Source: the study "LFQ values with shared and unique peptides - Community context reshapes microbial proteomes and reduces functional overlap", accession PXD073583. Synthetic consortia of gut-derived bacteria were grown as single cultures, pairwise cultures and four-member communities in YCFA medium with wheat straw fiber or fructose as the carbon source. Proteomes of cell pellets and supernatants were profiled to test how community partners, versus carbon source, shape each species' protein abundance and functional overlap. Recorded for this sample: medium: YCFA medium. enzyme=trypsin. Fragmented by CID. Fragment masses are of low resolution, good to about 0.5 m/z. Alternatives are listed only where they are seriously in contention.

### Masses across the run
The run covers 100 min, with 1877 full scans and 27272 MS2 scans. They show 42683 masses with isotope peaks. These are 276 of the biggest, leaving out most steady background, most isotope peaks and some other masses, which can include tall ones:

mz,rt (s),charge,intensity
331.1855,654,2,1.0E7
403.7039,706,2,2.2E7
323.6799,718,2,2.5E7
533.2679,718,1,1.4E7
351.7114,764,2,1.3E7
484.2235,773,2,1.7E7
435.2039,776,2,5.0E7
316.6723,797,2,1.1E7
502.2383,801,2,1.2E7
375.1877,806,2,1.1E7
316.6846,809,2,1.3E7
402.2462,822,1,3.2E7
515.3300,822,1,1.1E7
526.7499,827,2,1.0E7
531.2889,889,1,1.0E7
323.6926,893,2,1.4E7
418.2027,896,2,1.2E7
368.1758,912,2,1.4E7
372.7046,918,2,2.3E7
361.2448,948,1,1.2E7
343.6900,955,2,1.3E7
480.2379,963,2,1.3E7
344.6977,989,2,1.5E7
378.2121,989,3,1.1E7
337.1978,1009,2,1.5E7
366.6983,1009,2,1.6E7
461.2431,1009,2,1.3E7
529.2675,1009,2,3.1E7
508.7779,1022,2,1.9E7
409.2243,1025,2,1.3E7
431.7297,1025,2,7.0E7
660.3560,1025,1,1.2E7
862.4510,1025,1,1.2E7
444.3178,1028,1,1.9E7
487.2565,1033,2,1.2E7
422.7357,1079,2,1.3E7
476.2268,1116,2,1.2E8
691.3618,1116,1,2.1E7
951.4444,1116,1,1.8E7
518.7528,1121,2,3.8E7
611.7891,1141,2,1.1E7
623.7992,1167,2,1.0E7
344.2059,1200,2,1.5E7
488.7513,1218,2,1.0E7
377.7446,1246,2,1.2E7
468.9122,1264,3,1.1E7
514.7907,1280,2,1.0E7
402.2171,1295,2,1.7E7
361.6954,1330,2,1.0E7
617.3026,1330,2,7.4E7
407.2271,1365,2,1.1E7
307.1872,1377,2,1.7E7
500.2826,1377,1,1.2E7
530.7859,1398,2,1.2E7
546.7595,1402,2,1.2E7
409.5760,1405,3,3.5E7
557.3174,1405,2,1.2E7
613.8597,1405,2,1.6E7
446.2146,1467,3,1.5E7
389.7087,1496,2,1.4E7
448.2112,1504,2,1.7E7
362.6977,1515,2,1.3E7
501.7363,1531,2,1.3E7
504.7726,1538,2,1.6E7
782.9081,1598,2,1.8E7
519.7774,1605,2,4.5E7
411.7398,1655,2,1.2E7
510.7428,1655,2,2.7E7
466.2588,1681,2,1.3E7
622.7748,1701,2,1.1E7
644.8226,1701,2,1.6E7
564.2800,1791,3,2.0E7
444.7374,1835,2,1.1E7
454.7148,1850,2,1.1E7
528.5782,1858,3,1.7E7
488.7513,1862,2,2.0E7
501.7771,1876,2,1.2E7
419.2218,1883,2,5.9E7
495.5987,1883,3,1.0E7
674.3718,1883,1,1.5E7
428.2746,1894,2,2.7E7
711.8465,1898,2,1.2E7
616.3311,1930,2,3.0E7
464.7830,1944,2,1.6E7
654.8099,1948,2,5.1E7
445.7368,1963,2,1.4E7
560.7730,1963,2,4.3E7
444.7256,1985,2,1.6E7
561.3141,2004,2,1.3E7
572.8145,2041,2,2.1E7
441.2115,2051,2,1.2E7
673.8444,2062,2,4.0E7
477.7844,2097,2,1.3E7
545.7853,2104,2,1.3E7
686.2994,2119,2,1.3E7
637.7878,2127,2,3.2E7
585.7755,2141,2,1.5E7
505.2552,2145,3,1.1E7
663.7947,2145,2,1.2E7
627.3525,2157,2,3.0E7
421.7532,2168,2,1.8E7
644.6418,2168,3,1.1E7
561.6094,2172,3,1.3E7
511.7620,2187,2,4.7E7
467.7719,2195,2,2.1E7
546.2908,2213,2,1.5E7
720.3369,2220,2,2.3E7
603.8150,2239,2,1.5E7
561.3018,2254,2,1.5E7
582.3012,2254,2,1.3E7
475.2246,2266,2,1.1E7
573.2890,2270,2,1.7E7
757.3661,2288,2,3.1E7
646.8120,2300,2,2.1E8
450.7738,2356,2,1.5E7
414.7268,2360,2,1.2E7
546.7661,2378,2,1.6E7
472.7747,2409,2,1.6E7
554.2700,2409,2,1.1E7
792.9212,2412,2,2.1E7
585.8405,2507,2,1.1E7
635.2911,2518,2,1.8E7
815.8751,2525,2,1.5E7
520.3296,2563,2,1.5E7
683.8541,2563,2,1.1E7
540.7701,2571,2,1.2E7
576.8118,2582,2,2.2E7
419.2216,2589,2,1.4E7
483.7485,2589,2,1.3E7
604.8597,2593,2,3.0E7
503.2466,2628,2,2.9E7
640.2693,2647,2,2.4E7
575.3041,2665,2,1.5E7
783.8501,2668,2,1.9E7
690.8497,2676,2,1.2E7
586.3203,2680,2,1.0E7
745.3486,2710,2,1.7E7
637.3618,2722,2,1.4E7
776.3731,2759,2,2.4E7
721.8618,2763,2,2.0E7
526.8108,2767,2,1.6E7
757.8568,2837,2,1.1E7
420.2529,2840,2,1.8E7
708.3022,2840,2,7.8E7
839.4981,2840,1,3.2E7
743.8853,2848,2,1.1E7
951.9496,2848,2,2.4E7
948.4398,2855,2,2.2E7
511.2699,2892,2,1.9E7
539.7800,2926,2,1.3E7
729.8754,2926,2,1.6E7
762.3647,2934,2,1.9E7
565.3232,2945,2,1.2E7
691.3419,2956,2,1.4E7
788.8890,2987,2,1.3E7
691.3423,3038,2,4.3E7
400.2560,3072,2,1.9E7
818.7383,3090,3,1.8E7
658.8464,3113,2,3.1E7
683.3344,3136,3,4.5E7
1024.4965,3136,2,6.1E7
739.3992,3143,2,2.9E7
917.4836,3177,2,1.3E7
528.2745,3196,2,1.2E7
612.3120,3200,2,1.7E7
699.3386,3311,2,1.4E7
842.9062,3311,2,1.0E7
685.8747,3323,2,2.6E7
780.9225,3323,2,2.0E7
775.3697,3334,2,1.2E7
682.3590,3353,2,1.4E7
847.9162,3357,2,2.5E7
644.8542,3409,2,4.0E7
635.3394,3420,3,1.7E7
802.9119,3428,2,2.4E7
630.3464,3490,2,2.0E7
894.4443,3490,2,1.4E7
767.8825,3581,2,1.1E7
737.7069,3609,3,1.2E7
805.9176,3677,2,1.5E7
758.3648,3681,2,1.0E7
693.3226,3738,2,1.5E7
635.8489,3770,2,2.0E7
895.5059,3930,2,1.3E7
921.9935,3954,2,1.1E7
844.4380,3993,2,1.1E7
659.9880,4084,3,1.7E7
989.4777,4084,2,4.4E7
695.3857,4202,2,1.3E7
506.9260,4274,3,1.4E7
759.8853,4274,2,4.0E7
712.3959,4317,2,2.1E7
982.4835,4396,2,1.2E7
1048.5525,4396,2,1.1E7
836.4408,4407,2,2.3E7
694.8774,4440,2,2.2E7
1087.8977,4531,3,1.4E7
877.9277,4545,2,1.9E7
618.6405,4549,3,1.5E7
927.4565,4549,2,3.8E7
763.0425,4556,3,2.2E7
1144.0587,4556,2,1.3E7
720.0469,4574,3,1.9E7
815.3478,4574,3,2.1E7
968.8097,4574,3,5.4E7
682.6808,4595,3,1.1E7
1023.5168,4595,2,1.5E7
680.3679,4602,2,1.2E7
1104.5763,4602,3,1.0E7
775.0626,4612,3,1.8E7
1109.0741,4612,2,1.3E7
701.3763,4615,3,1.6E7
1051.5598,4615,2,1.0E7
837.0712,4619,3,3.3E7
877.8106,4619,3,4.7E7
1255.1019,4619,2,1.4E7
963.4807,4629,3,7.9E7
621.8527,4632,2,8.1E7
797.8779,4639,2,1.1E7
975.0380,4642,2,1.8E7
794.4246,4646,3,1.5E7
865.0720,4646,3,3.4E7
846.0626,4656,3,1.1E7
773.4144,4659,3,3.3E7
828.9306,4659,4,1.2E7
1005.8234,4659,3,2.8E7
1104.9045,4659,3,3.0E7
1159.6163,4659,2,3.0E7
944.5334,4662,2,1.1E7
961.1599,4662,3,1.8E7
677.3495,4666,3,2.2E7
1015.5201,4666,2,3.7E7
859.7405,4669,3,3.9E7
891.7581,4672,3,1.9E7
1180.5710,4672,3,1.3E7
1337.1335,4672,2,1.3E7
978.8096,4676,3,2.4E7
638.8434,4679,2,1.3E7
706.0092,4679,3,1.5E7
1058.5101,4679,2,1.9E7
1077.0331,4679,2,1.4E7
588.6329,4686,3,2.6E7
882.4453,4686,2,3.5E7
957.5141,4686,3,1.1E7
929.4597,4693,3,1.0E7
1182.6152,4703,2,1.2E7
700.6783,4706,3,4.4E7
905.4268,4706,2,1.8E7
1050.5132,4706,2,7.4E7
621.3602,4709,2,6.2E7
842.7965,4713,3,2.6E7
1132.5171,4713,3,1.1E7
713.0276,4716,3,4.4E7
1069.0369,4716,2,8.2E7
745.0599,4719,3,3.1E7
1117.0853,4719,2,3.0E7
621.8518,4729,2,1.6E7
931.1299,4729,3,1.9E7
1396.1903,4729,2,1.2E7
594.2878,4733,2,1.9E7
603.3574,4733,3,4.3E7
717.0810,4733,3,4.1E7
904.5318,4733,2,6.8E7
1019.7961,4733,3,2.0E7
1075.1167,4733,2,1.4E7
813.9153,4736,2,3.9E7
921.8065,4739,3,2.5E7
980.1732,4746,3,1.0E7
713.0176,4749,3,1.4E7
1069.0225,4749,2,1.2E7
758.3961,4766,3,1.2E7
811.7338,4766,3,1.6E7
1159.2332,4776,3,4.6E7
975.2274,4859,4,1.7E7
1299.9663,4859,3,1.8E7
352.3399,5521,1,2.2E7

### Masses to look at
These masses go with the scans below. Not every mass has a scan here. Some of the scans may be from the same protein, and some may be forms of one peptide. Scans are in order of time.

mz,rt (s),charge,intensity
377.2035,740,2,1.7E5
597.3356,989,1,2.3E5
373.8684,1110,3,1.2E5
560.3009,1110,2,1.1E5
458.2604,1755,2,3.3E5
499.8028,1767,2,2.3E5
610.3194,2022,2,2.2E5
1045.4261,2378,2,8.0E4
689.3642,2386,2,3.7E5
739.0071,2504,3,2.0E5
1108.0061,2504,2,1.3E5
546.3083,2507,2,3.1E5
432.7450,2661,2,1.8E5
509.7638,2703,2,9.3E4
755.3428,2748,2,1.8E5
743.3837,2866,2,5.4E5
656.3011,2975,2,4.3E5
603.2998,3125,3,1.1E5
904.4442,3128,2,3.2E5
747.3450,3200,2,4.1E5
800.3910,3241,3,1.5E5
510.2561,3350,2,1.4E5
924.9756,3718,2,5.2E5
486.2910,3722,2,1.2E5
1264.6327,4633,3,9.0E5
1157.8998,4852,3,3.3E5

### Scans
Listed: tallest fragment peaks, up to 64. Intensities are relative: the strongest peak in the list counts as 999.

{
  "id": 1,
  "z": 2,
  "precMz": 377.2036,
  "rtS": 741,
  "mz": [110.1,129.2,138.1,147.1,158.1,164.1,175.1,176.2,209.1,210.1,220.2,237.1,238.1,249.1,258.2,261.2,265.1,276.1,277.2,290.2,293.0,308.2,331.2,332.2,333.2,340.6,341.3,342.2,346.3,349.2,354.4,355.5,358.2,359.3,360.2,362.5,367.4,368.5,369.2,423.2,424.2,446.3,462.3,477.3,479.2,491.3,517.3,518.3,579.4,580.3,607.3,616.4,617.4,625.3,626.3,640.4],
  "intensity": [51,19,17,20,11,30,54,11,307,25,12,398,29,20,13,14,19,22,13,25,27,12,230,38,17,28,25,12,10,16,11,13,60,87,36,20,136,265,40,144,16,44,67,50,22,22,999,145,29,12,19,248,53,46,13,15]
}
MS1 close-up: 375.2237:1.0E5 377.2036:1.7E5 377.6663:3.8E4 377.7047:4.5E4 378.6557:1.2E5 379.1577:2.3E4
Candidate peptides:
1) HVADGVR (confident)
From: 3-isopropylmalate dehydratase large subunit (leuC, A0A1M5ZF19, Butyrivibrio fibrisolvens)
Annotation: 175.1 = y1 +R | 331.2 = y3 +GV | 446.3 = y4 +D | 517.3 = y5 +A | 616.4 = y6 +V | 237.1 = b2 +HV | 423.2 = b4 +AD | 579.4 = b6 +GV | 290.2 = b3-H2O | 462.3 = b5-H2O | 209.1 = a2 | 368.5 = p-H2O 2+ | 424.2 = b4 13C | 518.3 = y5 13C | 580.3 = b6 13C | 617.4 = y6 13C

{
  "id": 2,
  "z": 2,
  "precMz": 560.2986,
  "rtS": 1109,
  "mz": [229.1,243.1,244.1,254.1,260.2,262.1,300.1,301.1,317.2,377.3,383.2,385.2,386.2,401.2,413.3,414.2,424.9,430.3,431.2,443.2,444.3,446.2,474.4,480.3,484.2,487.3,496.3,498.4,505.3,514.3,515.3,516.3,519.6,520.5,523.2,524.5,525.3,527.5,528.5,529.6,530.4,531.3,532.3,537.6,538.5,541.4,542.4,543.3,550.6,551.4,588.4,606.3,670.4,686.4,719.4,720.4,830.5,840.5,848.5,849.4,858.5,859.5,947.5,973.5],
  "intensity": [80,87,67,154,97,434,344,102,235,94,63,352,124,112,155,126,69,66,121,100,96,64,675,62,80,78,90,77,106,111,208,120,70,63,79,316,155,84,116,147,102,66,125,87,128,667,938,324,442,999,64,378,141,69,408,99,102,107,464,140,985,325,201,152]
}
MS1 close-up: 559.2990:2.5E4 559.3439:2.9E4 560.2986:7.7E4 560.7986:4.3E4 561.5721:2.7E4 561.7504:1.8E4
Candidate peptides:
1) ATVEITKDDK (confident)
From: Simple sugar transport system permease protein (SAMN02745229_00493, A0A1M5T6D0, Butyrivibrio fibrisolvens)
Annotation: 262.1 = y2 +DK | 377.3 = y3 +D | 505.3 = y4 +K | 606.3 = y5 +T | 719.4 = y6 +I | 848.5 = y7 +E | 424.9 = y7 2+ | 947.5 = y8 +V | 474.4 = y8 2+ | 401.2 = b4 | 514.3 = b5 +I | 858.5 = b8 +TKD | 973.5 = b9 +D | 588.4 = y5-H2O | 254.1 = b3-H2O | 383.2 = b4-H2O | 496.3 = b5-H2O | 840.5 = b8-H2O | 830.5 = y7-H2O or a8 | 551.4 = p-H2O 2+ | 720.4 = y6 13C | 849.4 = y7 13C | 859.5 = b8 13C

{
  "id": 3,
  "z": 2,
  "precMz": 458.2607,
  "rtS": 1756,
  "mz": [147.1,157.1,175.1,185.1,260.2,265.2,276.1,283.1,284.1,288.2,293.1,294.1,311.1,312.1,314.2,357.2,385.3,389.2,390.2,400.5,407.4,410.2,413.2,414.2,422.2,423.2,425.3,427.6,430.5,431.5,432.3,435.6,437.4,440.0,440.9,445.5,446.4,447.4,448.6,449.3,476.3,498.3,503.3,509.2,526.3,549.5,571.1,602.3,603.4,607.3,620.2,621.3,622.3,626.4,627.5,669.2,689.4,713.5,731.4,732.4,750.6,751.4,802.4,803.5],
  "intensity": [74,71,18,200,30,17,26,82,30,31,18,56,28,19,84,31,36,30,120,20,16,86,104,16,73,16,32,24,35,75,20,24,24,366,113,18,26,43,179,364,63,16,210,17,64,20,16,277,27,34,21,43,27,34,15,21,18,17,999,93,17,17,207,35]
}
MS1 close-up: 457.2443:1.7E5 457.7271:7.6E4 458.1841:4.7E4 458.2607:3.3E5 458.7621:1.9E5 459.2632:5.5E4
Candidate peptides:
1) IAEVLNEK (confident)
From: ATP-binding cassette, subfamily B (SAMN02745229_00583, A0A1M5TP92, Butyrivibrio fibrisolvens)
Annotation: 147.1 = y1 +K | 276.1 = y2 +E | 390.2 = y3 +N | 503.3 = y4 +L | 602.3 = y5 +V | 731.4 = y6 +E | 802.4 = y7 +A | 185.1 = b2 +IA | 314.2 = b3 +E | 413.2 = b4 +V | 526.3 = b5 +L | 157.1 = a2 | 449.3 = p-H2O 2+ | 414.2 = b4 13C | 603.4 = y5 13C | 732.4 = y6 13C | 803.5 = y7 13C

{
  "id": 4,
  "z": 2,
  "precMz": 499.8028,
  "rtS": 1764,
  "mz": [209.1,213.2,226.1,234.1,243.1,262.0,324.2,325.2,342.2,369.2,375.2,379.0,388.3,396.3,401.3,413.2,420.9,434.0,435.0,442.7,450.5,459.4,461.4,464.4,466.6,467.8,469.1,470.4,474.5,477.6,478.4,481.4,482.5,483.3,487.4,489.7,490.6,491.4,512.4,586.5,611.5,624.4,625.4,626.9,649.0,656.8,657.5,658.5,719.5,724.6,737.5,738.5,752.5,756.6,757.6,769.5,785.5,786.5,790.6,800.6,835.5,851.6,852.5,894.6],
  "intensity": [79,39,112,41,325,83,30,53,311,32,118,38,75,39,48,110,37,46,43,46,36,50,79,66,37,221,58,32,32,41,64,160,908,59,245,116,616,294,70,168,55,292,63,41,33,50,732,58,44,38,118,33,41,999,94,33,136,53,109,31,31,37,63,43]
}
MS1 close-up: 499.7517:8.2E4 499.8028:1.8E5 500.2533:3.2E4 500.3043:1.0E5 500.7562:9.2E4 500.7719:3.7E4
Candidate peptides:
1) NQVAVVLQK (confident)
From: ATP-binding cassette, subfamily B (SAMN02745229_00583, A0A1M5TP92, Butyrivibrio fibrisolvens)
Annotation: 388.3 = y3 +LQK | 487.4 = y4 +V | 586.5 = y5 +V | 657.5 = y6 +A | 756.6 = y7 +V | 243.1 = b2 +NQ | 342.2 = b3 +V | 413.2 = b4 +A | 512.4 = b5 +V | 611.5 = b6 +V | 724.6 = b7 +L | 852.5 = b8 +Q | 470.4 = y4-NH3 | 226.1 = b2-NH3 | 324.2 = b3-H2O | 325.2 = b3-NH3 | 396.3 = b4-NH3 | 835.5 = b8-NH3 | 490.6 = p-H2O 2+ | 658.5 = y6 13C | 757.6 = y7 13C

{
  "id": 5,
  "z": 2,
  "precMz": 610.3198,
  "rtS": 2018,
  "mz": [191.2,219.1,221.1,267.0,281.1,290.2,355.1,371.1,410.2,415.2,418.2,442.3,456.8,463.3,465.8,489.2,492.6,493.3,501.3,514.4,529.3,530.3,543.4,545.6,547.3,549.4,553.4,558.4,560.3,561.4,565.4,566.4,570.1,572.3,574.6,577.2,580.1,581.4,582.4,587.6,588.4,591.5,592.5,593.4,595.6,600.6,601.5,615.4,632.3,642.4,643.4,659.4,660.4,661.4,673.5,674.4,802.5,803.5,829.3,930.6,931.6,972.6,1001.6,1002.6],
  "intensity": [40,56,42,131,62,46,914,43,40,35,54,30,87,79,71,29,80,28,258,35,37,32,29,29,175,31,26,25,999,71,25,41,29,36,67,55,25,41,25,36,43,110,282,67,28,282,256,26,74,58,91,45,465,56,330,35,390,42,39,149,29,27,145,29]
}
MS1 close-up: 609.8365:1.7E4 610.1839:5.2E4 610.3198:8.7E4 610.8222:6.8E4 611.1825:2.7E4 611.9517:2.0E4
Candidate peptides:
1) AFAQEIPNTTK (confident)
From: ATP-binding cassette, subfamily B (SAMN02745229_00583, A0A1M5TP92, Butyrivibrio fibrisolvens)
Annotation: 463.3 = y4 | 560.3 = y5 +P | 673.5 = y6 +I | 802.5 = y7 +E | 930.6 = y8 +Q | 465.8 = y8 2+ | 1001.6 = y9 +A | 501.3 = y9 2+ | 219.1 = b2 +AF | 290.2 = b3 +A | 418.2 = b4 +Q | 547.3 = b5 +E | 660.4 = b6 +I | 972.6 = b9 +PNT | 543.4 = y5-NH3 | 456.8 = y8-H2O 2+ | 529.3 = b5-H2O | 642.4 = b6-H2O | 643.4 = b6-NH3 | 191.2 = a2 | 561.4 = y5 13C | 661.4 = b6 13C | 674.4 = y6 13C | 803.5 = y7 13C | 931.6 = y8 13C | 1002.6 = y9 13C

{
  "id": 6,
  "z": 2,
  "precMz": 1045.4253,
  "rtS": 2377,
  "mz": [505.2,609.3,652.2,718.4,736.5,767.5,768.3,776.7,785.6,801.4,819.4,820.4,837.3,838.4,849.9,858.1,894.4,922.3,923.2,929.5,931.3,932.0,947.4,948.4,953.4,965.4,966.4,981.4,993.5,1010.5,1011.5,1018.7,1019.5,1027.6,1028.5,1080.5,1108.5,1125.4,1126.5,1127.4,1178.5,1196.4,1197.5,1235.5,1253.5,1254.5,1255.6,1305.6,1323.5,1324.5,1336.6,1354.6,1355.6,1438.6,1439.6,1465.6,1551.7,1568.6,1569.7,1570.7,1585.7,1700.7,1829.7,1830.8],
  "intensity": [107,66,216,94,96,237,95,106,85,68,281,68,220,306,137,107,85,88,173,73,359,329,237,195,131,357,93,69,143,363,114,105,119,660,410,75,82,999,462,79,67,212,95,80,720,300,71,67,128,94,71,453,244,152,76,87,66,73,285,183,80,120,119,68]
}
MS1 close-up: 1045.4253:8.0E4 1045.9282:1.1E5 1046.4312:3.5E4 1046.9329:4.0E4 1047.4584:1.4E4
Candidate peptides:
1) EVYESQTGAN(+0.98)GDADFDEKN (confident)
From: ATP-binding cassette, subfamily B (SAMN02745229_00583, A0A1M5TP92, Butyrivibrio fibrisolvens)
Annotation: 505.2 = y4 | 652.2 = y5 +F | 767.5 = y6 +D | 838.4 = y7 +A | 953.4 = y8 +D | 1010.5 = y9 +G | 1125.4 = y10 +N(+0.98) | 1196.4 = y11 +A | 1253.5 = y12 +G | 1354.6 = y13 +T | 1569.7 = y15 +SQ | 785.6 = y15 2+ | 849.9 = y16 2+ +E | 931.3 = y17 2+ +Y | 981.4 = y18 2+ +V | 736.5 = b6 | 837.3 = b7 +T | 894.4 = b8 +G | 965.4 = b9 +A | 1080.5 = b10 +N(+0.98) | 1323.5 = b13 +GDA | 1438.6 = b14 +D | 1585.7 = b15 +F | 1700.7 = b16 +D | 1829.7 = b17 +E | 993.5 = y9-NH3 | 1108.5 = y10-NH3 | 1178.5 = y11-H2O | 1336.6 = y13-H2O | 1465.6 = y14-NH3 | 1551.7 = y15-H2O | 922.3 = y17-H2O 2+ | 718.4 = b6-H2O | 819.4 = b7-H2O | 947.4 = b9-H2O | 1305.6 = b13-H2O | 1568.6 = b15-NH3 | 1235.5 = b12-NH3 or y12-H2O | 768.3 = y6 13C | 966.4 = b9 13C | 1011.5 = y9 13C | 1126.5 = y10 13C | 1197.5 = y11 13C | 1254.5 = y12 13C | 1324.5 = b13 13C | 1355.6 = y13 13C | 1439.6 = b14 13C | 1570.7 = y15 13C | 1830.8 = b17 13C

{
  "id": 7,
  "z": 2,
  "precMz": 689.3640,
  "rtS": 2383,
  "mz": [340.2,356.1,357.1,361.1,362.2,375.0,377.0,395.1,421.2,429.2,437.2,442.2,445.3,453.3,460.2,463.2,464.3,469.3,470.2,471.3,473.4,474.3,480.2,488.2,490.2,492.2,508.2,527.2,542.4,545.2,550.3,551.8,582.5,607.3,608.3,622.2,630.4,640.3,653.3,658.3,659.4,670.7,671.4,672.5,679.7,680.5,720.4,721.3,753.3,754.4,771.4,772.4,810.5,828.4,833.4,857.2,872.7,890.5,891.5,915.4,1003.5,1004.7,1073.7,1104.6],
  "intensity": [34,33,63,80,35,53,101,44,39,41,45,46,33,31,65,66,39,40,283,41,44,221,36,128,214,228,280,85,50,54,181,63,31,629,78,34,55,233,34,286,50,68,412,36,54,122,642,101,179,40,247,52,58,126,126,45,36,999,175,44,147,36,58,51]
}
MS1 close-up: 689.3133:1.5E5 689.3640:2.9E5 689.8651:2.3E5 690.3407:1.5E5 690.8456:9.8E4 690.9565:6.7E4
Candidate peptides:
1) SGETIGIIGSTGSAK (confident)
From: ATP-binding cassette, subfamily B (SAMN02745229_00583, A0A1M5TP92, Butyrivibrio fibrisolvens)
Annotation: 463.2 = y5 | 550.3 = y6 +S | 607.3 = y7 +G | 720.4 = y8 +I | 833.4 = y9 +I | 890.5 = y10 +G | 1003.5 = y11 +I | 1104.6 = y12 +T | 488.2 = b5 | 545.2 = b6 +G | 658.3 = b7 +I | 771.4 = b8 +I | 828.4 = b9 +G | 915.4 = b10 +S | 1073.7 = b12 +TG | 445.3 = y5-H2O | 357.1 = b4-H2O | 470.2 = b5-H2O | 527.2 = b6-H2O | 640.3 = b7-H2O | 753.3 = b8-H2O | 810.5 = b9-H2O | 460.2 = a5 | 680.5 = p-H2O 2+ | 471.3 = b5-H2O 13C | 608.3 = y7 13C | 659.4 = b7 13C | 721.3 = y8 13C | 754.4 = b8-H2O 13C | 772.4 = b8 13C | 891.5 = y10 13C | 1004.7 = y11 13C

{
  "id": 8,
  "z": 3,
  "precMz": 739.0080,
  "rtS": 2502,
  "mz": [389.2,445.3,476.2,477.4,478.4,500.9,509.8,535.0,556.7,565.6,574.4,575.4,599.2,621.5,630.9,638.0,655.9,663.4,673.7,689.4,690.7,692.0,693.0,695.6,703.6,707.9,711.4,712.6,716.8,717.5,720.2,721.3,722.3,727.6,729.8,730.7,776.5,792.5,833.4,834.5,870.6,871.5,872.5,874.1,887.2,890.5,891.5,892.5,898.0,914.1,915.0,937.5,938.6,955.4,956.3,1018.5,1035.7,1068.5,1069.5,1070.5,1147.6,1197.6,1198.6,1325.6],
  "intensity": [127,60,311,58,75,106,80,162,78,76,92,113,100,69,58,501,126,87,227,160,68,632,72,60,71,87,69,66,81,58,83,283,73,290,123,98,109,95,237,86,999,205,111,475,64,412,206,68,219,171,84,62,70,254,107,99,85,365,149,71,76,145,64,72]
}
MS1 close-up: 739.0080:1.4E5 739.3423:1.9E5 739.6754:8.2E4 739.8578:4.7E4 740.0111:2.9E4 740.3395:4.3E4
Candidate peptides:
1) MPQGYNTYIEQGGSNVSGGQK (confident)
From: ATP-binding cassette, subfamily B (SAMN02745229_00583, A0A1M5TP92, Butyrivibrio fibrisolvens)
Annotation: 389.2 = y4 | 476.2 = y5 +S | 575.4 = y6 +V | 689.4 = y7 +N | 776.5 = y8 +S | 833.4 = y9 +G | 890.5 = y10 +G | 1018.5 = y11 +Q | 509.8 = y11 2+ | 1147.6 = y12 +E | 574.4 = y12 2+ | 630.9 = y13 2+ +I | 955.4 = b8 | 1068.5 = b9 +I | 1197.6 = b10 +E | 599.2 = b10 2+ | 1325.6 = b11 +Q | 692.0 = b12 2+ +G | 720.2 = b13 2+ +G | 870.6 = b16 2+ +SNV | 914.1 = b17 2+ +S | 500.9 = y11-H2O 2+ | 937.5 = b8-H2O | 711.4 = b13-H2O 2+ | 663.4 = b11 2+ or a6 | 834.5 = y9 13C | 891.5 = y10 13C | 956.3 = b8 13C | 1069.5 = b9 13C | 1198.6 = b10 13C

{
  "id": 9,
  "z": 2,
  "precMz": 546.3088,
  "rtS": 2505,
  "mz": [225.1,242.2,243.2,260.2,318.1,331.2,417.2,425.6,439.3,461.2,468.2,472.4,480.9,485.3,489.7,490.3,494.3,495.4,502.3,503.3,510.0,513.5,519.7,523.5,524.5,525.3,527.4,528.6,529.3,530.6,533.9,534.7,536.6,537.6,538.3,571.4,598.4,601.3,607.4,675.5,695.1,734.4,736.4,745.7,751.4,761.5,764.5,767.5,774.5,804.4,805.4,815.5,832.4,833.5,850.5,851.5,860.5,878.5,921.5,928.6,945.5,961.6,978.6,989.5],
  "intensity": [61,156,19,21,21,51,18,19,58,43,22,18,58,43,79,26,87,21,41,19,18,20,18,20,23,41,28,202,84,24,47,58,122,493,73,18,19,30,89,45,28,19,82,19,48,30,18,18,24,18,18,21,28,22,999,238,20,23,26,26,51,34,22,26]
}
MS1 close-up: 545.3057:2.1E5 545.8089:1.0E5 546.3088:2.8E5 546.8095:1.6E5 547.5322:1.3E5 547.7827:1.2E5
Candidate peptides:
1) LQNELYALK (confident)
From: Alanyl-tRNA synthetase (SAMN02745229_02430, A0A1M5ZLS9, Butyrivibrio fibrisolvens)
Annotation: 260.2 = y2 +LK | 331.2 = y3 +A | 494.3 = y4 +Y | 607.4 = y5 +L | 736.4 = y6 +E | 850.5 = y7 +N | 978.6 = y8 +Q | 242.2 = b2 +LQ | 485.3 = b4 +NE | 598.4 = b5 +L | 761.5 = b6 +Y | 945.5 = b8 +AL | 961.6 = y8-NH3 | 225.1 = b2-NH3 | 468.2 = b4-NH3 | 537.6 = p-H2O 2+ | 495.4 = y4 13C | 851.5 = y7 13C

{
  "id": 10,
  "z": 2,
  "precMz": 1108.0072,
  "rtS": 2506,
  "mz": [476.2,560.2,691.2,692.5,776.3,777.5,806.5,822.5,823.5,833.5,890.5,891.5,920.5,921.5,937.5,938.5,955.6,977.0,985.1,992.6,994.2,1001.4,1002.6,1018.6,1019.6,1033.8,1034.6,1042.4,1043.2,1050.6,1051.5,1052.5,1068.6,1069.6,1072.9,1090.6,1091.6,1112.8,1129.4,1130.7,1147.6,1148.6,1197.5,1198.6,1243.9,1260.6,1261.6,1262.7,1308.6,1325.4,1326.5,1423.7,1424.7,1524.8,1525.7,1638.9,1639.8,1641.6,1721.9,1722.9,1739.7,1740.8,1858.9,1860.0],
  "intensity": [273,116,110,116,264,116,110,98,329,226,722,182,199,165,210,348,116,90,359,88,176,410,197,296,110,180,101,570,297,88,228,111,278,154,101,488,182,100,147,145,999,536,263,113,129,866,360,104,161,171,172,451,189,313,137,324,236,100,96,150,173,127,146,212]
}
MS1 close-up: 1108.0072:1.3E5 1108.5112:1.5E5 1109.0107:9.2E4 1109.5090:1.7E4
Same neutral mass as scan 8, at another charge and at about the same time. Recurring here: scan 8's b8, b9, b10, y5, y9, y10, y11 and y12.
Candidate peptides:
1) MPQGYNTYIEQGGSNVSGGQK (confident)
From: ATP-binding cassette, subfamily B (SAMN02745229_00583, A0A1M5TP92, Butyrivibrio fibrisolvens)
Annotation: 476.2 = y5 | 833.5 = y9 | 890.5 = y10 +G | 1018.6 = y11 +Q | 1147.6 = y12 +E | 1260.6 = y13 +I | 1423.7 = y14 +Y | 1524.8 = y15 +T | 1638.9 = y16 +N | 1858.9 = y18 +GY | 994.2 = y19 2+ +Q | 1042.4 = y20 2+ +P | 691.2 = b6 | 955.6 = b8 +TY | 1068.6 = b9 +I | 1197.5 = b10 +E | 1739.7 = b16 | 985.1 = y19-H2O 2+ | 560.2 = b5-NH3 | 937.5 = b8-H2O | 938.5 = b8-NH3 | 1050.6 = b9-H2O | 1051.5 = b9-NH3 | 1308.6 = b11-NH3 | 1721.9 = b16-H2O | 891.5 = y10 13C | 1019.6 = y11 13C | 1052.5 = b9-NH3 13C | 1069.6 = b9 13C | 1148.6 = y12 13C | 1198.6 = b10 13C | 1261.6 = y13 13C | 1424.7 = y14 13C | 1525.7 = y15 13C | 1639.8 = y16 13C | 1740.8 = b16 13C

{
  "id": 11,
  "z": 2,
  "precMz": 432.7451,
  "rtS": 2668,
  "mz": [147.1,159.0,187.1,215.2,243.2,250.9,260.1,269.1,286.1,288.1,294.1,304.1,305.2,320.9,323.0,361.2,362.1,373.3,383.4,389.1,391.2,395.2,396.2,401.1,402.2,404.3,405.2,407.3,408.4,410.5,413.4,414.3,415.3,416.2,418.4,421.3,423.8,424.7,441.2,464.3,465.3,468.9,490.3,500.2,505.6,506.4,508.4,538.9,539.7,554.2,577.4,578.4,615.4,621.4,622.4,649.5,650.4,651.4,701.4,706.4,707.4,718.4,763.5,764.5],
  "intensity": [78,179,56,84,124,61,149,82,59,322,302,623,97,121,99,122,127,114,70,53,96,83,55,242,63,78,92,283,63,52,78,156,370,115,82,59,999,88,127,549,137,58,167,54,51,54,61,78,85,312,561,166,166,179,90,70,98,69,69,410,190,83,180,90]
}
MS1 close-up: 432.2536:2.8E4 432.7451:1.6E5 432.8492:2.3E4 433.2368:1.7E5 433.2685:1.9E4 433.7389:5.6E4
Candidate peptides:
1) TGEIGFLK (confident)
From: Alanyl-tRNA synthetase (SAMN02745229_02430, A0A1M5ZLS9, Butyrivibrio fibrisolvens)
Annotation: 147.1 = y1 +K | 407.3 = y3 +FL | 464.3 = y4 +G | 577.4 = y5 +I | 706.4 = y6 +E | 763.5 = y7 +G | 159.0 = b2 +TG | 288.1 = b3 +E | 401.1 = b4 +I | 718.4 = b7 +GFL | 243.2 = y2-NH3 | 701.4 = b7-NH3 | 260.1 = y2 or a3 | 423.8 = p-H2O 2+ | 402.2 = b4 13C | 408.4 = y3 13C | 465.3 = y4 13C | 578.4 = y5 13C | 707.4 = y6 13C | 764.5 = y7 13C

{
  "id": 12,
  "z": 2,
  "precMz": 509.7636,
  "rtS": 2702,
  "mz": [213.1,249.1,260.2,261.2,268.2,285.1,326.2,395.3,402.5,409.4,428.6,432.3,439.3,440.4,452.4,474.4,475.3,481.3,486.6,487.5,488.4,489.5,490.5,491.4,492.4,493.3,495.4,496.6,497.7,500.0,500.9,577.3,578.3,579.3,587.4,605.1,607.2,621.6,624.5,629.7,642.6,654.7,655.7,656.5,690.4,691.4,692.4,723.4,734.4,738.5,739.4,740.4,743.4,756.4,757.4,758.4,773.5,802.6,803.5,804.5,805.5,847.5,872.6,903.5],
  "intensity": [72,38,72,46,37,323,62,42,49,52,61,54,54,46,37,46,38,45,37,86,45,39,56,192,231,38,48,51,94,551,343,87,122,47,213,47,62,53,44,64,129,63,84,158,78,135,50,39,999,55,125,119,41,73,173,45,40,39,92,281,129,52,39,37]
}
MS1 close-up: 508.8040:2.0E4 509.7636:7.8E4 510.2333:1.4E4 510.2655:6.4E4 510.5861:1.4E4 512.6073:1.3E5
Candidate peptides:
1) NGIFPVDEK (confident)
From: 3-isopropylmalate dehydratase large subunit (leuC, A0A1M5ZF19, Butyrivibrio fibrisolvens)
Annotation: 587.4 = y5 | 734.4 = y6 +F | 847.5 = y7 +I | 285.1 = b3 +NGI | 432.3 = b4 +F | 743.4 = b7 +PVD | 872.6 = b8 +E | 268.2 = b3-NH3

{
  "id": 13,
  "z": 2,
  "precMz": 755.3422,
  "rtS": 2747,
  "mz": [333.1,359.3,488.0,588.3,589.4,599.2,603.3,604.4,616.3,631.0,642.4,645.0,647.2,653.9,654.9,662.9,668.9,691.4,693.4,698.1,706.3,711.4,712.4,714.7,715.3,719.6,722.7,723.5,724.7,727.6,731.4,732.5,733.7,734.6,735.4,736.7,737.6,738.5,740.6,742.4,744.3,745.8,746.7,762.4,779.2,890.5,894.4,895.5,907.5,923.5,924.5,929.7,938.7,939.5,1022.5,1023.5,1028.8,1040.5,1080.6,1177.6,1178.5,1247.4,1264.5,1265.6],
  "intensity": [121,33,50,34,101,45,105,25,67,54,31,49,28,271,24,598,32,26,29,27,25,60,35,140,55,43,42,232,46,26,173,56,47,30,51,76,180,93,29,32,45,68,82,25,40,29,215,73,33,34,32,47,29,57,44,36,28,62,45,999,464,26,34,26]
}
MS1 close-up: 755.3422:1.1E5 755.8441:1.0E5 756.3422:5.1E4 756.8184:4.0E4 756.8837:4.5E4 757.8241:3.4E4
Candidate peptides:
1) ANM(+15.99)PWYQDEIAR (confident)
From: Putative protease (SAMN02745229_02071, A0A1M5Z8L8, Butyrivibrio fibrisolvens)
Annotation: 359.3 = y3 +IAR | 603.3 = y5 +DE | 731.4 = y6 +Q | 894.4 = y7 +Y | 1080.6 = y8 +W | 1177.6 = y9 +P | 589.4 = y9 2+ | 662.9 = y10 2+ +M(+15.99) | 333.1 = b3 +ANM(+15.99) | 616.3 = b5 +PW | 779.2 = b6 +Y | 907.5 = b7 +Q | 1022.5 = b8 +D | 1264.5 = b10 +EI | 653.9 = y10-H2O 2+ | 599.2 = b5-NH3 | 762.4 = b6-NH3 | 588.3 = a5 | 746.7 = p-H2O 2+ | 604.4 = y5 13C | 732.5 = y6 13C | 895.5 = y7 13C | 1023.5 = b8 13C | 1178.5 = y9 13C | 1265.6 = b10 13C

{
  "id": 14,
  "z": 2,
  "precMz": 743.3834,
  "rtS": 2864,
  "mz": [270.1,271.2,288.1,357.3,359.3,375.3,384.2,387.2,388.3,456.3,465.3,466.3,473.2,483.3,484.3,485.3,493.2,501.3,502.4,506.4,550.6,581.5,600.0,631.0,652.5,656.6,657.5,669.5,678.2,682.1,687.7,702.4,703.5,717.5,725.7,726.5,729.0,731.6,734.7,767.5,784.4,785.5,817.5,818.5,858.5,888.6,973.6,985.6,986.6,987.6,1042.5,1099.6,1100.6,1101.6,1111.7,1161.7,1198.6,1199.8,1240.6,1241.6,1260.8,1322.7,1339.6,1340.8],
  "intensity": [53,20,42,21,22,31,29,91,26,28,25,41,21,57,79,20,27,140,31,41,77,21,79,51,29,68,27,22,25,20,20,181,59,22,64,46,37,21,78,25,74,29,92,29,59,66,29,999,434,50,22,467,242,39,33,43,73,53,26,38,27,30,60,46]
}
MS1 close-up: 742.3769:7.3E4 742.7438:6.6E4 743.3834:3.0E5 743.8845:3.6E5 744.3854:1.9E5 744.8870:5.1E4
Candidate peptides:
1) SSIVNPADPVMEVK (confident)
From: ATP-binding cassette, subfamily B (SAMN02745229_00583, A0A1M5TP92, Butyrivibrio fibrisolvens)
Annotation: 375.3 = y3 +EVK | 506.4 = y4 +M | 702.4 = y6 +PV | 817.5 = y7 +D | 888.6 = y8 +A | 985.6 = y9 +P | 1099.6 = y10 +N | 1198.6 = y11 +V | 600.0 = y11 2+ | 288.1 = b3 +SSI | 387.2 = b4 +V | 501.3 = b5 +N | 669.5 = b7 +PA | 784.4 = b8 +D | 1111.7 = b11 +PVM | 1240.6 = b12 +E | 1339.6 = b13 +V | 357.3 = y3-H2O | 483.3 = b5-H2O | 484.3 = b5-NH3 | 581.5 = b6-NH3 | 1322.7 = b13-NH3 | 359.3 = a4 | 388.3 = b4 13C | 485.3 = b5-NH3 13C | 502.4 = b5 13C | 703.5 = y6 13C | 785.5 = b8 13C | 818.5 = y7 13C | 986.6 = y9 13C | 1100.6 = y10 13C | 1199.8 = y11 13C | 1340.8 = b13 13C

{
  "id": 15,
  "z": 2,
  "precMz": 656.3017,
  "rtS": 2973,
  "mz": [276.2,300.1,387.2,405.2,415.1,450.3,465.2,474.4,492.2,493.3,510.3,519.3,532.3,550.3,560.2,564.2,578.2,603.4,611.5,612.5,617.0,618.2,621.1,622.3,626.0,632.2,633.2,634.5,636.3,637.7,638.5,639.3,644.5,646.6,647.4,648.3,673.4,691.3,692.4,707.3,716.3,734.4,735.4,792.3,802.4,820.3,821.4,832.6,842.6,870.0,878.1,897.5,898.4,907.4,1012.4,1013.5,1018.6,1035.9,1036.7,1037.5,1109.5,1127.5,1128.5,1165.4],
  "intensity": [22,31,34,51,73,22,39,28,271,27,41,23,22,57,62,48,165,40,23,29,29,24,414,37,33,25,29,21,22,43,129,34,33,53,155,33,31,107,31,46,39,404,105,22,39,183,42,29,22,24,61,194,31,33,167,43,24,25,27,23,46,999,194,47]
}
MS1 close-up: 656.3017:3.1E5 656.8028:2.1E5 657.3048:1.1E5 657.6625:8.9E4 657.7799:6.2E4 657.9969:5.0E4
Candidate peptides:
1) AIDDYLESEEK (confident)
From: Putative protease (SAMN02745229_02071, A0A1M5Z8L8, Butyrivibrio fibrisolvens)
Annotation: 276.2 = y2 +EK | 405.2 = y3 +E | 492.2 = y4 +S | 621.1 = y5 +E | 734.4 = y6 +L | 897.5 = y7 +Y | 1012.4 = y8 +D | 1127.5 = y9 +D | 564.2 = y9 2+ | 300.1 = b3 +AID | 415.1 = b4 +D | 578.2 = b5 +Y | 691.3 = b6 +L | 820.3 = b7 +E | 907.4 = b8 +S | 1165.4 = b10 +EE | 716.3 = y6-H2O | 1109.5 = y9-H2O | 560.2 = b5-H2O | 673.4 = b6-H2O | 802.4 = b7-H2O | 647.4 = p-H2O 2+ | 493.3 = y4 13C | 622.3 = y5 13C | 692.4 = b6 13C | 735.4 = y6 13C | 821.4 = b7 13C | 898.4 = y7 13C | 1013.5 = y8 13C | 1128.5 = y9 13C

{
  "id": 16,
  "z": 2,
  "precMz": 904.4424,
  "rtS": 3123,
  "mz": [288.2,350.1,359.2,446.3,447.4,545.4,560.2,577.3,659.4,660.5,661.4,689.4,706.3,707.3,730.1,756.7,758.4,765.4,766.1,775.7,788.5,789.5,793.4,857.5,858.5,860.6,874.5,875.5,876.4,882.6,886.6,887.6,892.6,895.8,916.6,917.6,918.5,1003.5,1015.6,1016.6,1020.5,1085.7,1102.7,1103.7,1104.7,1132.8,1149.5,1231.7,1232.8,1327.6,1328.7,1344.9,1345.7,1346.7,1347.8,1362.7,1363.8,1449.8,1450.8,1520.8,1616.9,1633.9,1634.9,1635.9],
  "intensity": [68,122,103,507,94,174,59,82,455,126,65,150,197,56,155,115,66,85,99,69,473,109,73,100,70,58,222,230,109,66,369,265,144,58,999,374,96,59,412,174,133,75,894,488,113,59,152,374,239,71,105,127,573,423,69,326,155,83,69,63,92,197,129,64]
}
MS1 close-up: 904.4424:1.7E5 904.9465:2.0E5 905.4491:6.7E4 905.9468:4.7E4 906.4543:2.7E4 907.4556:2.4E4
Candidate peptides:
1) YDALNESVQENVSAIR (confident)
From: ATP-binding cassette, subfamily B (SAMN02745229_00583, A0A1M5TP92, Butyrivibrio fibrisolvens)
Annotation: 288.2 = y2 +IR | 359.2 = y3 +A | 446.3 = y4 +S | 545.4 = y5 +V | 659.4 = y6 +N | 788.5 = y7 +E | 916.6 = y8 +Q | 1015.6 = y9 +V | 1102.7 = y10 +S | 1231.7 = y11 +E | 1345.7 = y12 +N | 730.1 = y13 2+ +L | 350.1 = b3 +YDA | 577.3 = b5 +LN | 706.3 = b6 +E | 793.4 = b7 +S | 892.6 = b8 +V | 1020.5 = b9 +Q | 1149.5 = b10 +E | 1362.7 = b12 +NV | 1449.8 = b13 +S | 1520.8 = b14 +A | 1633.9 = b15 +I | 1085.7 = y10-NH3 | 1327.6 = y12-H2O | 1328.7 = y12-NH3 | 560.2 = b5-NH3 | 689.4 = b6-NH3 | 874.5 = b8-H2O | 875.5 = b8-NH3 | 1003.5 = b9-NH3 | 1616.9 = b15-NH3 | 765.4 = a7 | 447.4 = y4 13C | 660.5 = y6 13C | 707.3 = b6 13C | 789.5 = y7 13C | 876.4 = b8-NH3 13C | 917.6 = y8 13C | 1016.6 = y9 13C | 1103.7 = y10 13C | 1232.8 = y11 13C | 1346.7 = y12 13C | 1363.8 = b12 13C | 1450.8 = b13 13C | 1634.9 = b15 13C

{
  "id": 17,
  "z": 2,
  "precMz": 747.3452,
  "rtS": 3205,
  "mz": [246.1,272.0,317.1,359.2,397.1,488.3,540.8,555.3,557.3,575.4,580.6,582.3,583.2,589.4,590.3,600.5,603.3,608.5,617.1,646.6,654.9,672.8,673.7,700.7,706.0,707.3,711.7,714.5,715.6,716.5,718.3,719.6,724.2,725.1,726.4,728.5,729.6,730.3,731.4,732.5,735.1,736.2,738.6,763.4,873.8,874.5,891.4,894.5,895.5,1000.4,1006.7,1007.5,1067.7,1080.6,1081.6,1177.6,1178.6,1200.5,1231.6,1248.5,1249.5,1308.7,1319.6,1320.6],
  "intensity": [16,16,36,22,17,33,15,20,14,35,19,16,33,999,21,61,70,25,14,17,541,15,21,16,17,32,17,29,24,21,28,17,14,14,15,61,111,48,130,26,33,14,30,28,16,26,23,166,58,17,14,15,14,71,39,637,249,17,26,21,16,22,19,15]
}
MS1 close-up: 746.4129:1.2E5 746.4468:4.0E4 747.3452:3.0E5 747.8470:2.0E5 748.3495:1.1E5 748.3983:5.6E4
Compared with scan 13, this peptide measures about 15.99 Da lighter. Shared peaks include scan 13's y3, y5, y6, y7, y8, y9 and y9 2+. Shifted by that mass, divided by the ion's charge: scan 13's b3 to 317.1, b6 to 763.4, b7 to 891.4, b10 to 1248.5, y10 2+ to 654.9.
Candidate peptides:
1) ANMPWYQDEIAR (confident)
From: Putative protease (SAMN02745229_02071, A0A1M5Z8L8, Butyrivibrio fibrisolvens)
Annotation: 359.2 = y3 +IAR | 488.3 = y4 +E | 603.3 = y5 +D | 731.4 = y6 +Q | 894.5 = y7 +Y | 1080.6 = y8 +W | 1177.6 = y9 +P | 589.4 = y9 2+ | 1308.7 = y10 +M | 654.9 = y10 2+ | 317.1 = b3 +ANM | 763.4 = b6 +PWY | 891.4 = b7 +Q | 1248.5 = b10 +DEI | 1319.6 = b11 +A | 714.5 = y6-NH3 | 583.2 = b5-NH3 | 874.5 = b7-NH3 | 1231.6 = b10-NH3 | 732.5 = y6 13C | 895.5 = y7 13C | 1081.6 = y8 13C | 1178.6 = y9 13C | 1249.5 = b10 13C | 1320.6 = b11 13C

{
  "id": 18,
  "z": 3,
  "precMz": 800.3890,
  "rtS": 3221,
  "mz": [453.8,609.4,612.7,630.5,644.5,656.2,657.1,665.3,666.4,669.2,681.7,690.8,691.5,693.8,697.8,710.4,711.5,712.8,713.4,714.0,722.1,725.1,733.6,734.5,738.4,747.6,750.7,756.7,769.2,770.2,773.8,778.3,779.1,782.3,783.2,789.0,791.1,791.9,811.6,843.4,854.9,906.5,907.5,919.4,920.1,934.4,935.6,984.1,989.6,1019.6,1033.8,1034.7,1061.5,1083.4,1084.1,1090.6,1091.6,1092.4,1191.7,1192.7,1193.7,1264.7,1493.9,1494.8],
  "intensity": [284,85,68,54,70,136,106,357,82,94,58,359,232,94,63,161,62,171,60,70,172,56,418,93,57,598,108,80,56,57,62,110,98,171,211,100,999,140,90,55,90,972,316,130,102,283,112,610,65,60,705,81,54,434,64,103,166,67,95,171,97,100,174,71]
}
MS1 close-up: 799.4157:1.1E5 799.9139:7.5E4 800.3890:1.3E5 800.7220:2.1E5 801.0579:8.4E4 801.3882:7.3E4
Candidate peptides:
1) YAVVEESRPGEYLPVYENER (confident)
From: Putative protease (SAMN02745229_02071, A0A1M5Z8L8, Butyrivibrio fibrisolvens)
Annotation: 710.4 = y5 | 906.5 = y7 +PV | 453.8 = y7 2+ | 1019.6 = y8 +L | 733.6 = y12 2+ | 811.6 = y13 2+ +R | 854.9 = y14 2+ +S | 919.4 = y15 2+ +E | 984.1 = y16 2+ +E | 1033.8 = y17 2+ +V | 1083.4 = y18 2+ +V | 691.5 = b6 | 778.3 = b7 +S | 934.4 = b8 +R | 609.4 = b11 2+ +PGE | 690.8 = b12 2+ +Y | 1493.9 = b13 +L | 747.6 = b13 2+ | 738.4 = b13-H2O 2+ | 711.5 = y5 13C | 907.5 = y7 13C | 935.6 = b8 13C | 1494.8 = b13 13C

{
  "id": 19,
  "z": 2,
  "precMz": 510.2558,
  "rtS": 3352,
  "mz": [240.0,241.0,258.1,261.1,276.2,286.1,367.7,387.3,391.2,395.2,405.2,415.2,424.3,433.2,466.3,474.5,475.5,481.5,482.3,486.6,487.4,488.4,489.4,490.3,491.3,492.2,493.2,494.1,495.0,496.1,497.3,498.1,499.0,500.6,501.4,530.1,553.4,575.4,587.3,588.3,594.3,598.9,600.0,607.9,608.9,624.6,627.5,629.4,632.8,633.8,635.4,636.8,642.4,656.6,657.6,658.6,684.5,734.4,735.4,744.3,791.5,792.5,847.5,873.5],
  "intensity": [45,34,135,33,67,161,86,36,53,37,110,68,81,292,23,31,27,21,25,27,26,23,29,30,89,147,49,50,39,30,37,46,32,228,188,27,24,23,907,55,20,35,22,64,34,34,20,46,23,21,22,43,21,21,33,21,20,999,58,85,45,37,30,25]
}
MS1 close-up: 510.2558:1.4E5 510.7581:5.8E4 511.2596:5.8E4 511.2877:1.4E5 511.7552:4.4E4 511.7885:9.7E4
Relative to scan 12, the neutral mass is about 0.98 Da heavier. Shared peaks include scan 12's y5, y6 and y7.
Candidate peptides:
1) N(+0.98)GIFPVDEK (confident)
From: 3-isopropylmalate dehydratase large subunit (leuC, A0A1M5ZF19, Butyrivibrio fibrisolvens)
Annotation: 276.2 = y2 +EK | 391.2 = y3 +D | 490.3 = y4 +V | 587.3 = y5 +P | 734.4 = y6 +F | 367.7 = y6 2+ | 847.5 = y7 +I | 424.3 = y7 2+ | 286.1 = b3 +N(+0.98)GI | 433.2 = b4 +F | 629.4 = b6 +PV | 744.3 = b7 +D | 873.5 = b8 +E | 405.2 = a4 | 258.1 = a3 or y2-H2O | 588.3 = y5 13C | 735.4 = y6 13C

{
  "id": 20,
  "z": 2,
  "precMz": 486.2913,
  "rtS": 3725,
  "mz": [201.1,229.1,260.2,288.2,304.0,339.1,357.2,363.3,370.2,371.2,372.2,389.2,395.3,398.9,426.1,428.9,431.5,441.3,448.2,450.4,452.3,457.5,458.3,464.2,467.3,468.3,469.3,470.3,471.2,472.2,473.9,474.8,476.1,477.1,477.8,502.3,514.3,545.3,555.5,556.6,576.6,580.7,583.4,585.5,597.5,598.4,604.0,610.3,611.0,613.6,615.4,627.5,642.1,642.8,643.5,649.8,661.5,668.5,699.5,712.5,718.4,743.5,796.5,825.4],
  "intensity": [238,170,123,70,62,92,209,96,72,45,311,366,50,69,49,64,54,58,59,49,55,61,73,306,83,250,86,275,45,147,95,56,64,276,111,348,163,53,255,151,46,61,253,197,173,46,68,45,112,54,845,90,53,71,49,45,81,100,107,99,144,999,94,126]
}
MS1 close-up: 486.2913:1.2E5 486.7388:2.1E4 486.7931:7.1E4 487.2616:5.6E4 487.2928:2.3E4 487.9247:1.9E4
Candidate peptides:
1) DIQLLELK (confident)
From: IS66 family transposase (DWZ31_09960, A0A3R6P4R7, Roseburia intestinalis)
Annotation: 260.2 = y2 +LK | 389.2 = y3 +E | 502.3 = y4 +L | 615.4 = y5 +L | 743.5 = y6 +Q | 428.9 = y7 2+ +I | 229.1 = b2 +DI | 357.2 = b3 +Q | 470.3 = b4 +L | 583.4 = b5 +L | 712.5 = b6 +E | 825.4 = b7 +L | 339.1 = b3-H2O | 452.3 = b4-H2O | 201.1 = a2 | 372.2 = y6 2+ or y3-NH3 | 471.2 = b4 13C

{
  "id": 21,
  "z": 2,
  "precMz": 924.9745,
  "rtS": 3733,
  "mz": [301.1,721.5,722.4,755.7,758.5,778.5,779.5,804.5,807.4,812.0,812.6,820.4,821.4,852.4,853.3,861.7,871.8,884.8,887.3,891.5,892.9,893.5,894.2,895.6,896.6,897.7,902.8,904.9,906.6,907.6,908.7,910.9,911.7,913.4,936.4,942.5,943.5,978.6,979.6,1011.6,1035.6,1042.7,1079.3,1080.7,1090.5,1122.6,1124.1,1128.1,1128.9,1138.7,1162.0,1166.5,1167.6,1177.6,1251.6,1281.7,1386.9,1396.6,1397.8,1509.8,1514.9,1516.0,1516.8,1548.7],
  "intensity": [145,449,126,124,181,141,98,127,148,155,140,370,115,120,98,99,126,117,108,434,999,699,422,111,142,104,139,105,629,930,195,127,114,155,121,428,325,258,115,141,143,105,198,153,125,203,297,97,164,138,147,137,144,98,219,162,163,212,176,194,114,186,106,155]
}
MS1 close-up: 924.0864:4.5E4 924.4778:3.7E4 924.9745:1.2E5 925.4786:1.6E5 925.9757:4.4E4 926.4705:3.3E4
Candidate peptides:
1) ILILDDSTSAVDTATDAK (confident)
From: ATP-binding cassette, subfamily B (SAMN02745229_00583, A0A1M5TP92, Butyrivibrio fibrisolvens)
Annotation: 721.5 = y7 | 820.4 = y8 +V | 891.5 = y9 +A | 978.6 = y10 +S | 1166.5 = y12 +ST | 1281.7 = y13 +D | 1396.6 = y14 +D | 1509.8 = y15 +L | 755.7 = y15 2+ | 812.0 = y16 2+ +I | 871.8 = b8 | 1011.6 = b10-H2O | 722.4 = y7 13C | 821.4 = y8 13C | 979.6 = y10 13C

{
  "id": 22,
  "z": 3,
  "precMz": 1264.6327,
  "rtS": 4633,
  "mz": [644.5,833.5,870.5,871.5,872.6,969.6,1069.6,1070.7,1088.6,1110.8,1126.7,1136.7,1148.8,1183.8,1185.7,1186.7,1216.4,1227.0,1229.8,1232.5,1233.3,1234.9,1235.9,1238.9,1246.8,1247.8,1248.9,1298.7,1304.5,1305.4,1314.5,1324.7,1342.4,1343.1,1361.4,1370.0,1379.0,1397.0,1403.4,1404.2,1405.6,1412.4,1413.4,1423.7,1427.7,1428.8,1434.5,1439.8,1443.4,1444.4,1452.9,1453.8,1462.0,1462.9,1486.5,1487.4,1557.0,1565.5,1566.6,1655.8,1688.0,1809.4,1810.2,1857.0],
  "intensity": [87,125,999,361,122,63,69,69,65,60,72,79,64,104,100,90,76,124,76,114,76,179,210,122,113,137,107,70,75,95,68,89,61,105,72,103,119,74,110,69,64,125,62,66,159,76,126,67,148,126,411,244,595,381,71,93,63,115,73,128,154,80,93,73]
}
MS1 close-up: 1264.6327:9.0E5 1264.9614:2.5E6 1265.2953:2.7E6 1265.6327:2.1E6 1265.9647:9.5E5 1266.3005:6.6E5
Candidate peptides:
1) AIYAEDGTSQESAPHPQQLIDIELDTVPEAGDILR (probable)
From: Putative protease (SAMN02745229_02071, A0A1M5Z8L8, Butyrivibrio fibrisolvens)
Annotation: 644.5 = y6 | 870.5 = y8 +PE | 969.6 = y9 +V | 1185.7 = y11 +DT | 1298.7 = y12 +L | 1427.7 = y13 +E | 1655.8 = y15 +DI | 1314.5 = y24 2+ | 1379.0 = y25 2+ +E | 1486.5 = y27 2+ +SQ | 1565.5 = y29 2+ +GT | 1126.7 = b21 2+ | 1247.8 = b23 2+ +IE | 1412.4 = b26 2+ +LDT | 1462.0 = b27 2+ +V | 1809.4 = b34 2+ | 1452.9 = b27-H2O 2+ | 1305.4 = y24-H2O 2+ or b13-H2O | 1403.4 = b26-H2O 2+ or b14-NH3 | 871.5 = y8 13C | 1428.8 = y13 13C

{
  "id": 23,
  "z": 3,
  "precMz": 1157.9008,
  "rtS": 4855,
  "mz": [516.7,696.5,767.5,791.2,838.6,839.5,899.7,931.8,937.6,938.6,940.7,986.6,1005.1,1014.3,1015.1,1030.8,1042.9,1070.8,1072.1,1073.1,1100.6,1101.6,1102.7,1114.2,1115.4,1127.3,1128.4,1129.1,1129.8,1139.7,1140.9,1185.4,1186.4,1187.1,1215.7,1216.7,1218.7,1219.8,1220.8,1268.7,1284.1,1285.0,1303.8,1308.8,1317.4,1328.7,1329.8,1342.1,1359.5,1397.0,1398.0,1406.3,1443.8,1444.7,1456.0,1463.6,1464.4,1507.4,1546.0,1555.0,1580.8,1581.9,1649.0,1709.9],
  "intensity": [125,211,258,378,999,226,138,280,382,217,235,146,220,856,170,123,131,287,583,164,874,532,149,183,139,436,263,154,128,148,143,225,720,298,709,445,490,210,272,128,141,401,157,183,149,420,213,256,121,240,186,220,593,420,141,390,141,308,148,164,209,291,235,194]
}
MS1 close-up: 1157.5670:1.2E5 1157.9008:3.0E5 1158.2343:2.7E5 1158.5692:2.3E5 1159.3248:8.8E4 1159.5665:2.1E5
Candidate peptides: none found

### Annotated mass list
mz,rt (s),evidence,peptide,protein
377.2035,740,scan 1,HVADGVR,leuC
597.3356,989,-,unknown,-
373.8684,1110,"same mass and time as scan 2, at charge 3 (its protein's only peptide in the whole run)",ATVEITKDDK,Simple sugar transport system permease protein (A0A1M5T6D0) (rests on one peptide)
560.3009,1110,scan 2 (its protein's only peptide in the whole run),ATVEITKDDK,Simple sugar transport system permease protein (A0A1M5T6D0) (rests on one peptide)
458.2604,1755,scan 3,IAEVLNEK,"ATP-binding cassette, subfamily B (A0A1M5TP92)"
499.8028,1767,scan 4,NQVAVVLQK,"ATP-binding cassette, subfamily B (A0A1M5TP92)"
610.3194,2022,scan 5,AFAQEIPNTTK,"ATP-binding cassette, subfamily B (A0A1M5TP92)"
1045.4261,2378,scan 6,EVYESQTGAN(+0.98)GDADFDEKN,"ATP-binding cassette, subfamily B (A0A1M5TP92)"
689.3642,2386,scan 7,SGETIGIIGSTGSAK,"ATP-binding cassette, subfamily B (A0A1M5TP92)"
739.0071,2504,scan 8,MPQGYNTYIEQGGSNVSGGQK,"ATP-binding cassette, subfamily B (A0A1M5TP92)"
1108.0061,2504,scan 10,MPQGYNTYIEQGGSNVSGGQK,"ATP-binding cassette, subfamily B (A0A1M5TP92)"
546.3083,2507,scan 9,LQNELYALK,Alanyl-tRNA synthetase (A0A1M5ZLS9)
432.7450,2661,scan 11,TGEIGFLK,Alanyl-tRNA synthetase (A0A1M5ZLS9)
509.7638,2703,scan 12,NGIFPVDEK,leuC
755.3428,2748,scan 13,ANM(+15.99)PWYQDEIAR,Putative protease (A0A1M5Z8L8)
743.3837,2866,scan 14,SSIVNPADPVMEVK,"ATP-binding cassette, subfamily B (A0A1M5TP92)"
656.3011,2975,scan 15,AIDDYLESEEK,Putative protease (A0A1M5Z8L8)
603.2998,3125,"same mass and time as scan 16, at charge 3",YDALNESVQENVSAIR,"ATP-binding cassette, subfamily B (A0A1M5TP92)"
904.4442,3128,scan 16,YDALNESVQENVSAIR,"ATP-binding cassette, subfamily B (A0A1M5TP92)"
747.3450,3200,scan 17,ANMPWYQDEIAR,Putative protease (A0A1M5Z8L8)
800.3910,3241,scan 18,YAVVEESRPGEYLPVYENER,Putative protease (A0A1M5Z8L8)
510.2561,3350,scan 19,N(+0.98)GIFPVDEK,leuC
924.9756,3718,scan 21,ILILDDSTSAVDTATDAK,"ATP-binding cassette, subfamily B (A0A1M5TP92)"
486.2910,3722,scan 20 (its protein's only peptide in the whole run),DIQLLELK,IS66 family transposase (A0A3R6P4R7) (rests on one peptide)
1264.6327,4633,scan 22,AIYAEDGTSQESAPHPQQLIDIELDTVPEAGDILR,Putative protease (A0A1M5Z8L8)
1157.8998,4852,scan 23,unknown,-

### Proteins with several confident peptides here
- Scans 1, 12 and 19: 2 peptides of 3-isopropylmalate dehydratase large subunit (leuC, A0A1M5ZF19, Butyrivibrio fibrisolvens). These scans cover residues 226-234 and 321-327 of its 422 residues.
- Scans 3, 4, 5, 6, 7, 8, 10, 14, 16 and 21: 9 peptides of ATP-binding cassette, subfamily B (SAMN02745229_00583, A0A1M5TP92, Butyrivibrio fibrisolvens). These scans cover residues 193-208, 311-332, 363-377, 412-420, 460-480, 495-512, 516-526 and 568-586 of its 586 residues.
- Scans 9 and 11: 2 peptides of Alanyl-tRNA synthetase (SAMN02745229_02430, A0A1M5ZLS9, Butyrivibrio fibrisolvens). These scans cover residues 217-224 and 277-285 of its 401 residues.
- Scans 13, 15, 17, 18 and 22: 4 peptides of Putative protease (SAMN02745229_02071, A0A1M5Z8L8, Butyrivibrio fibrisolvens). These scans cover residues 205-224, 273-283, 286-297 and 373-407 of its 417 residues.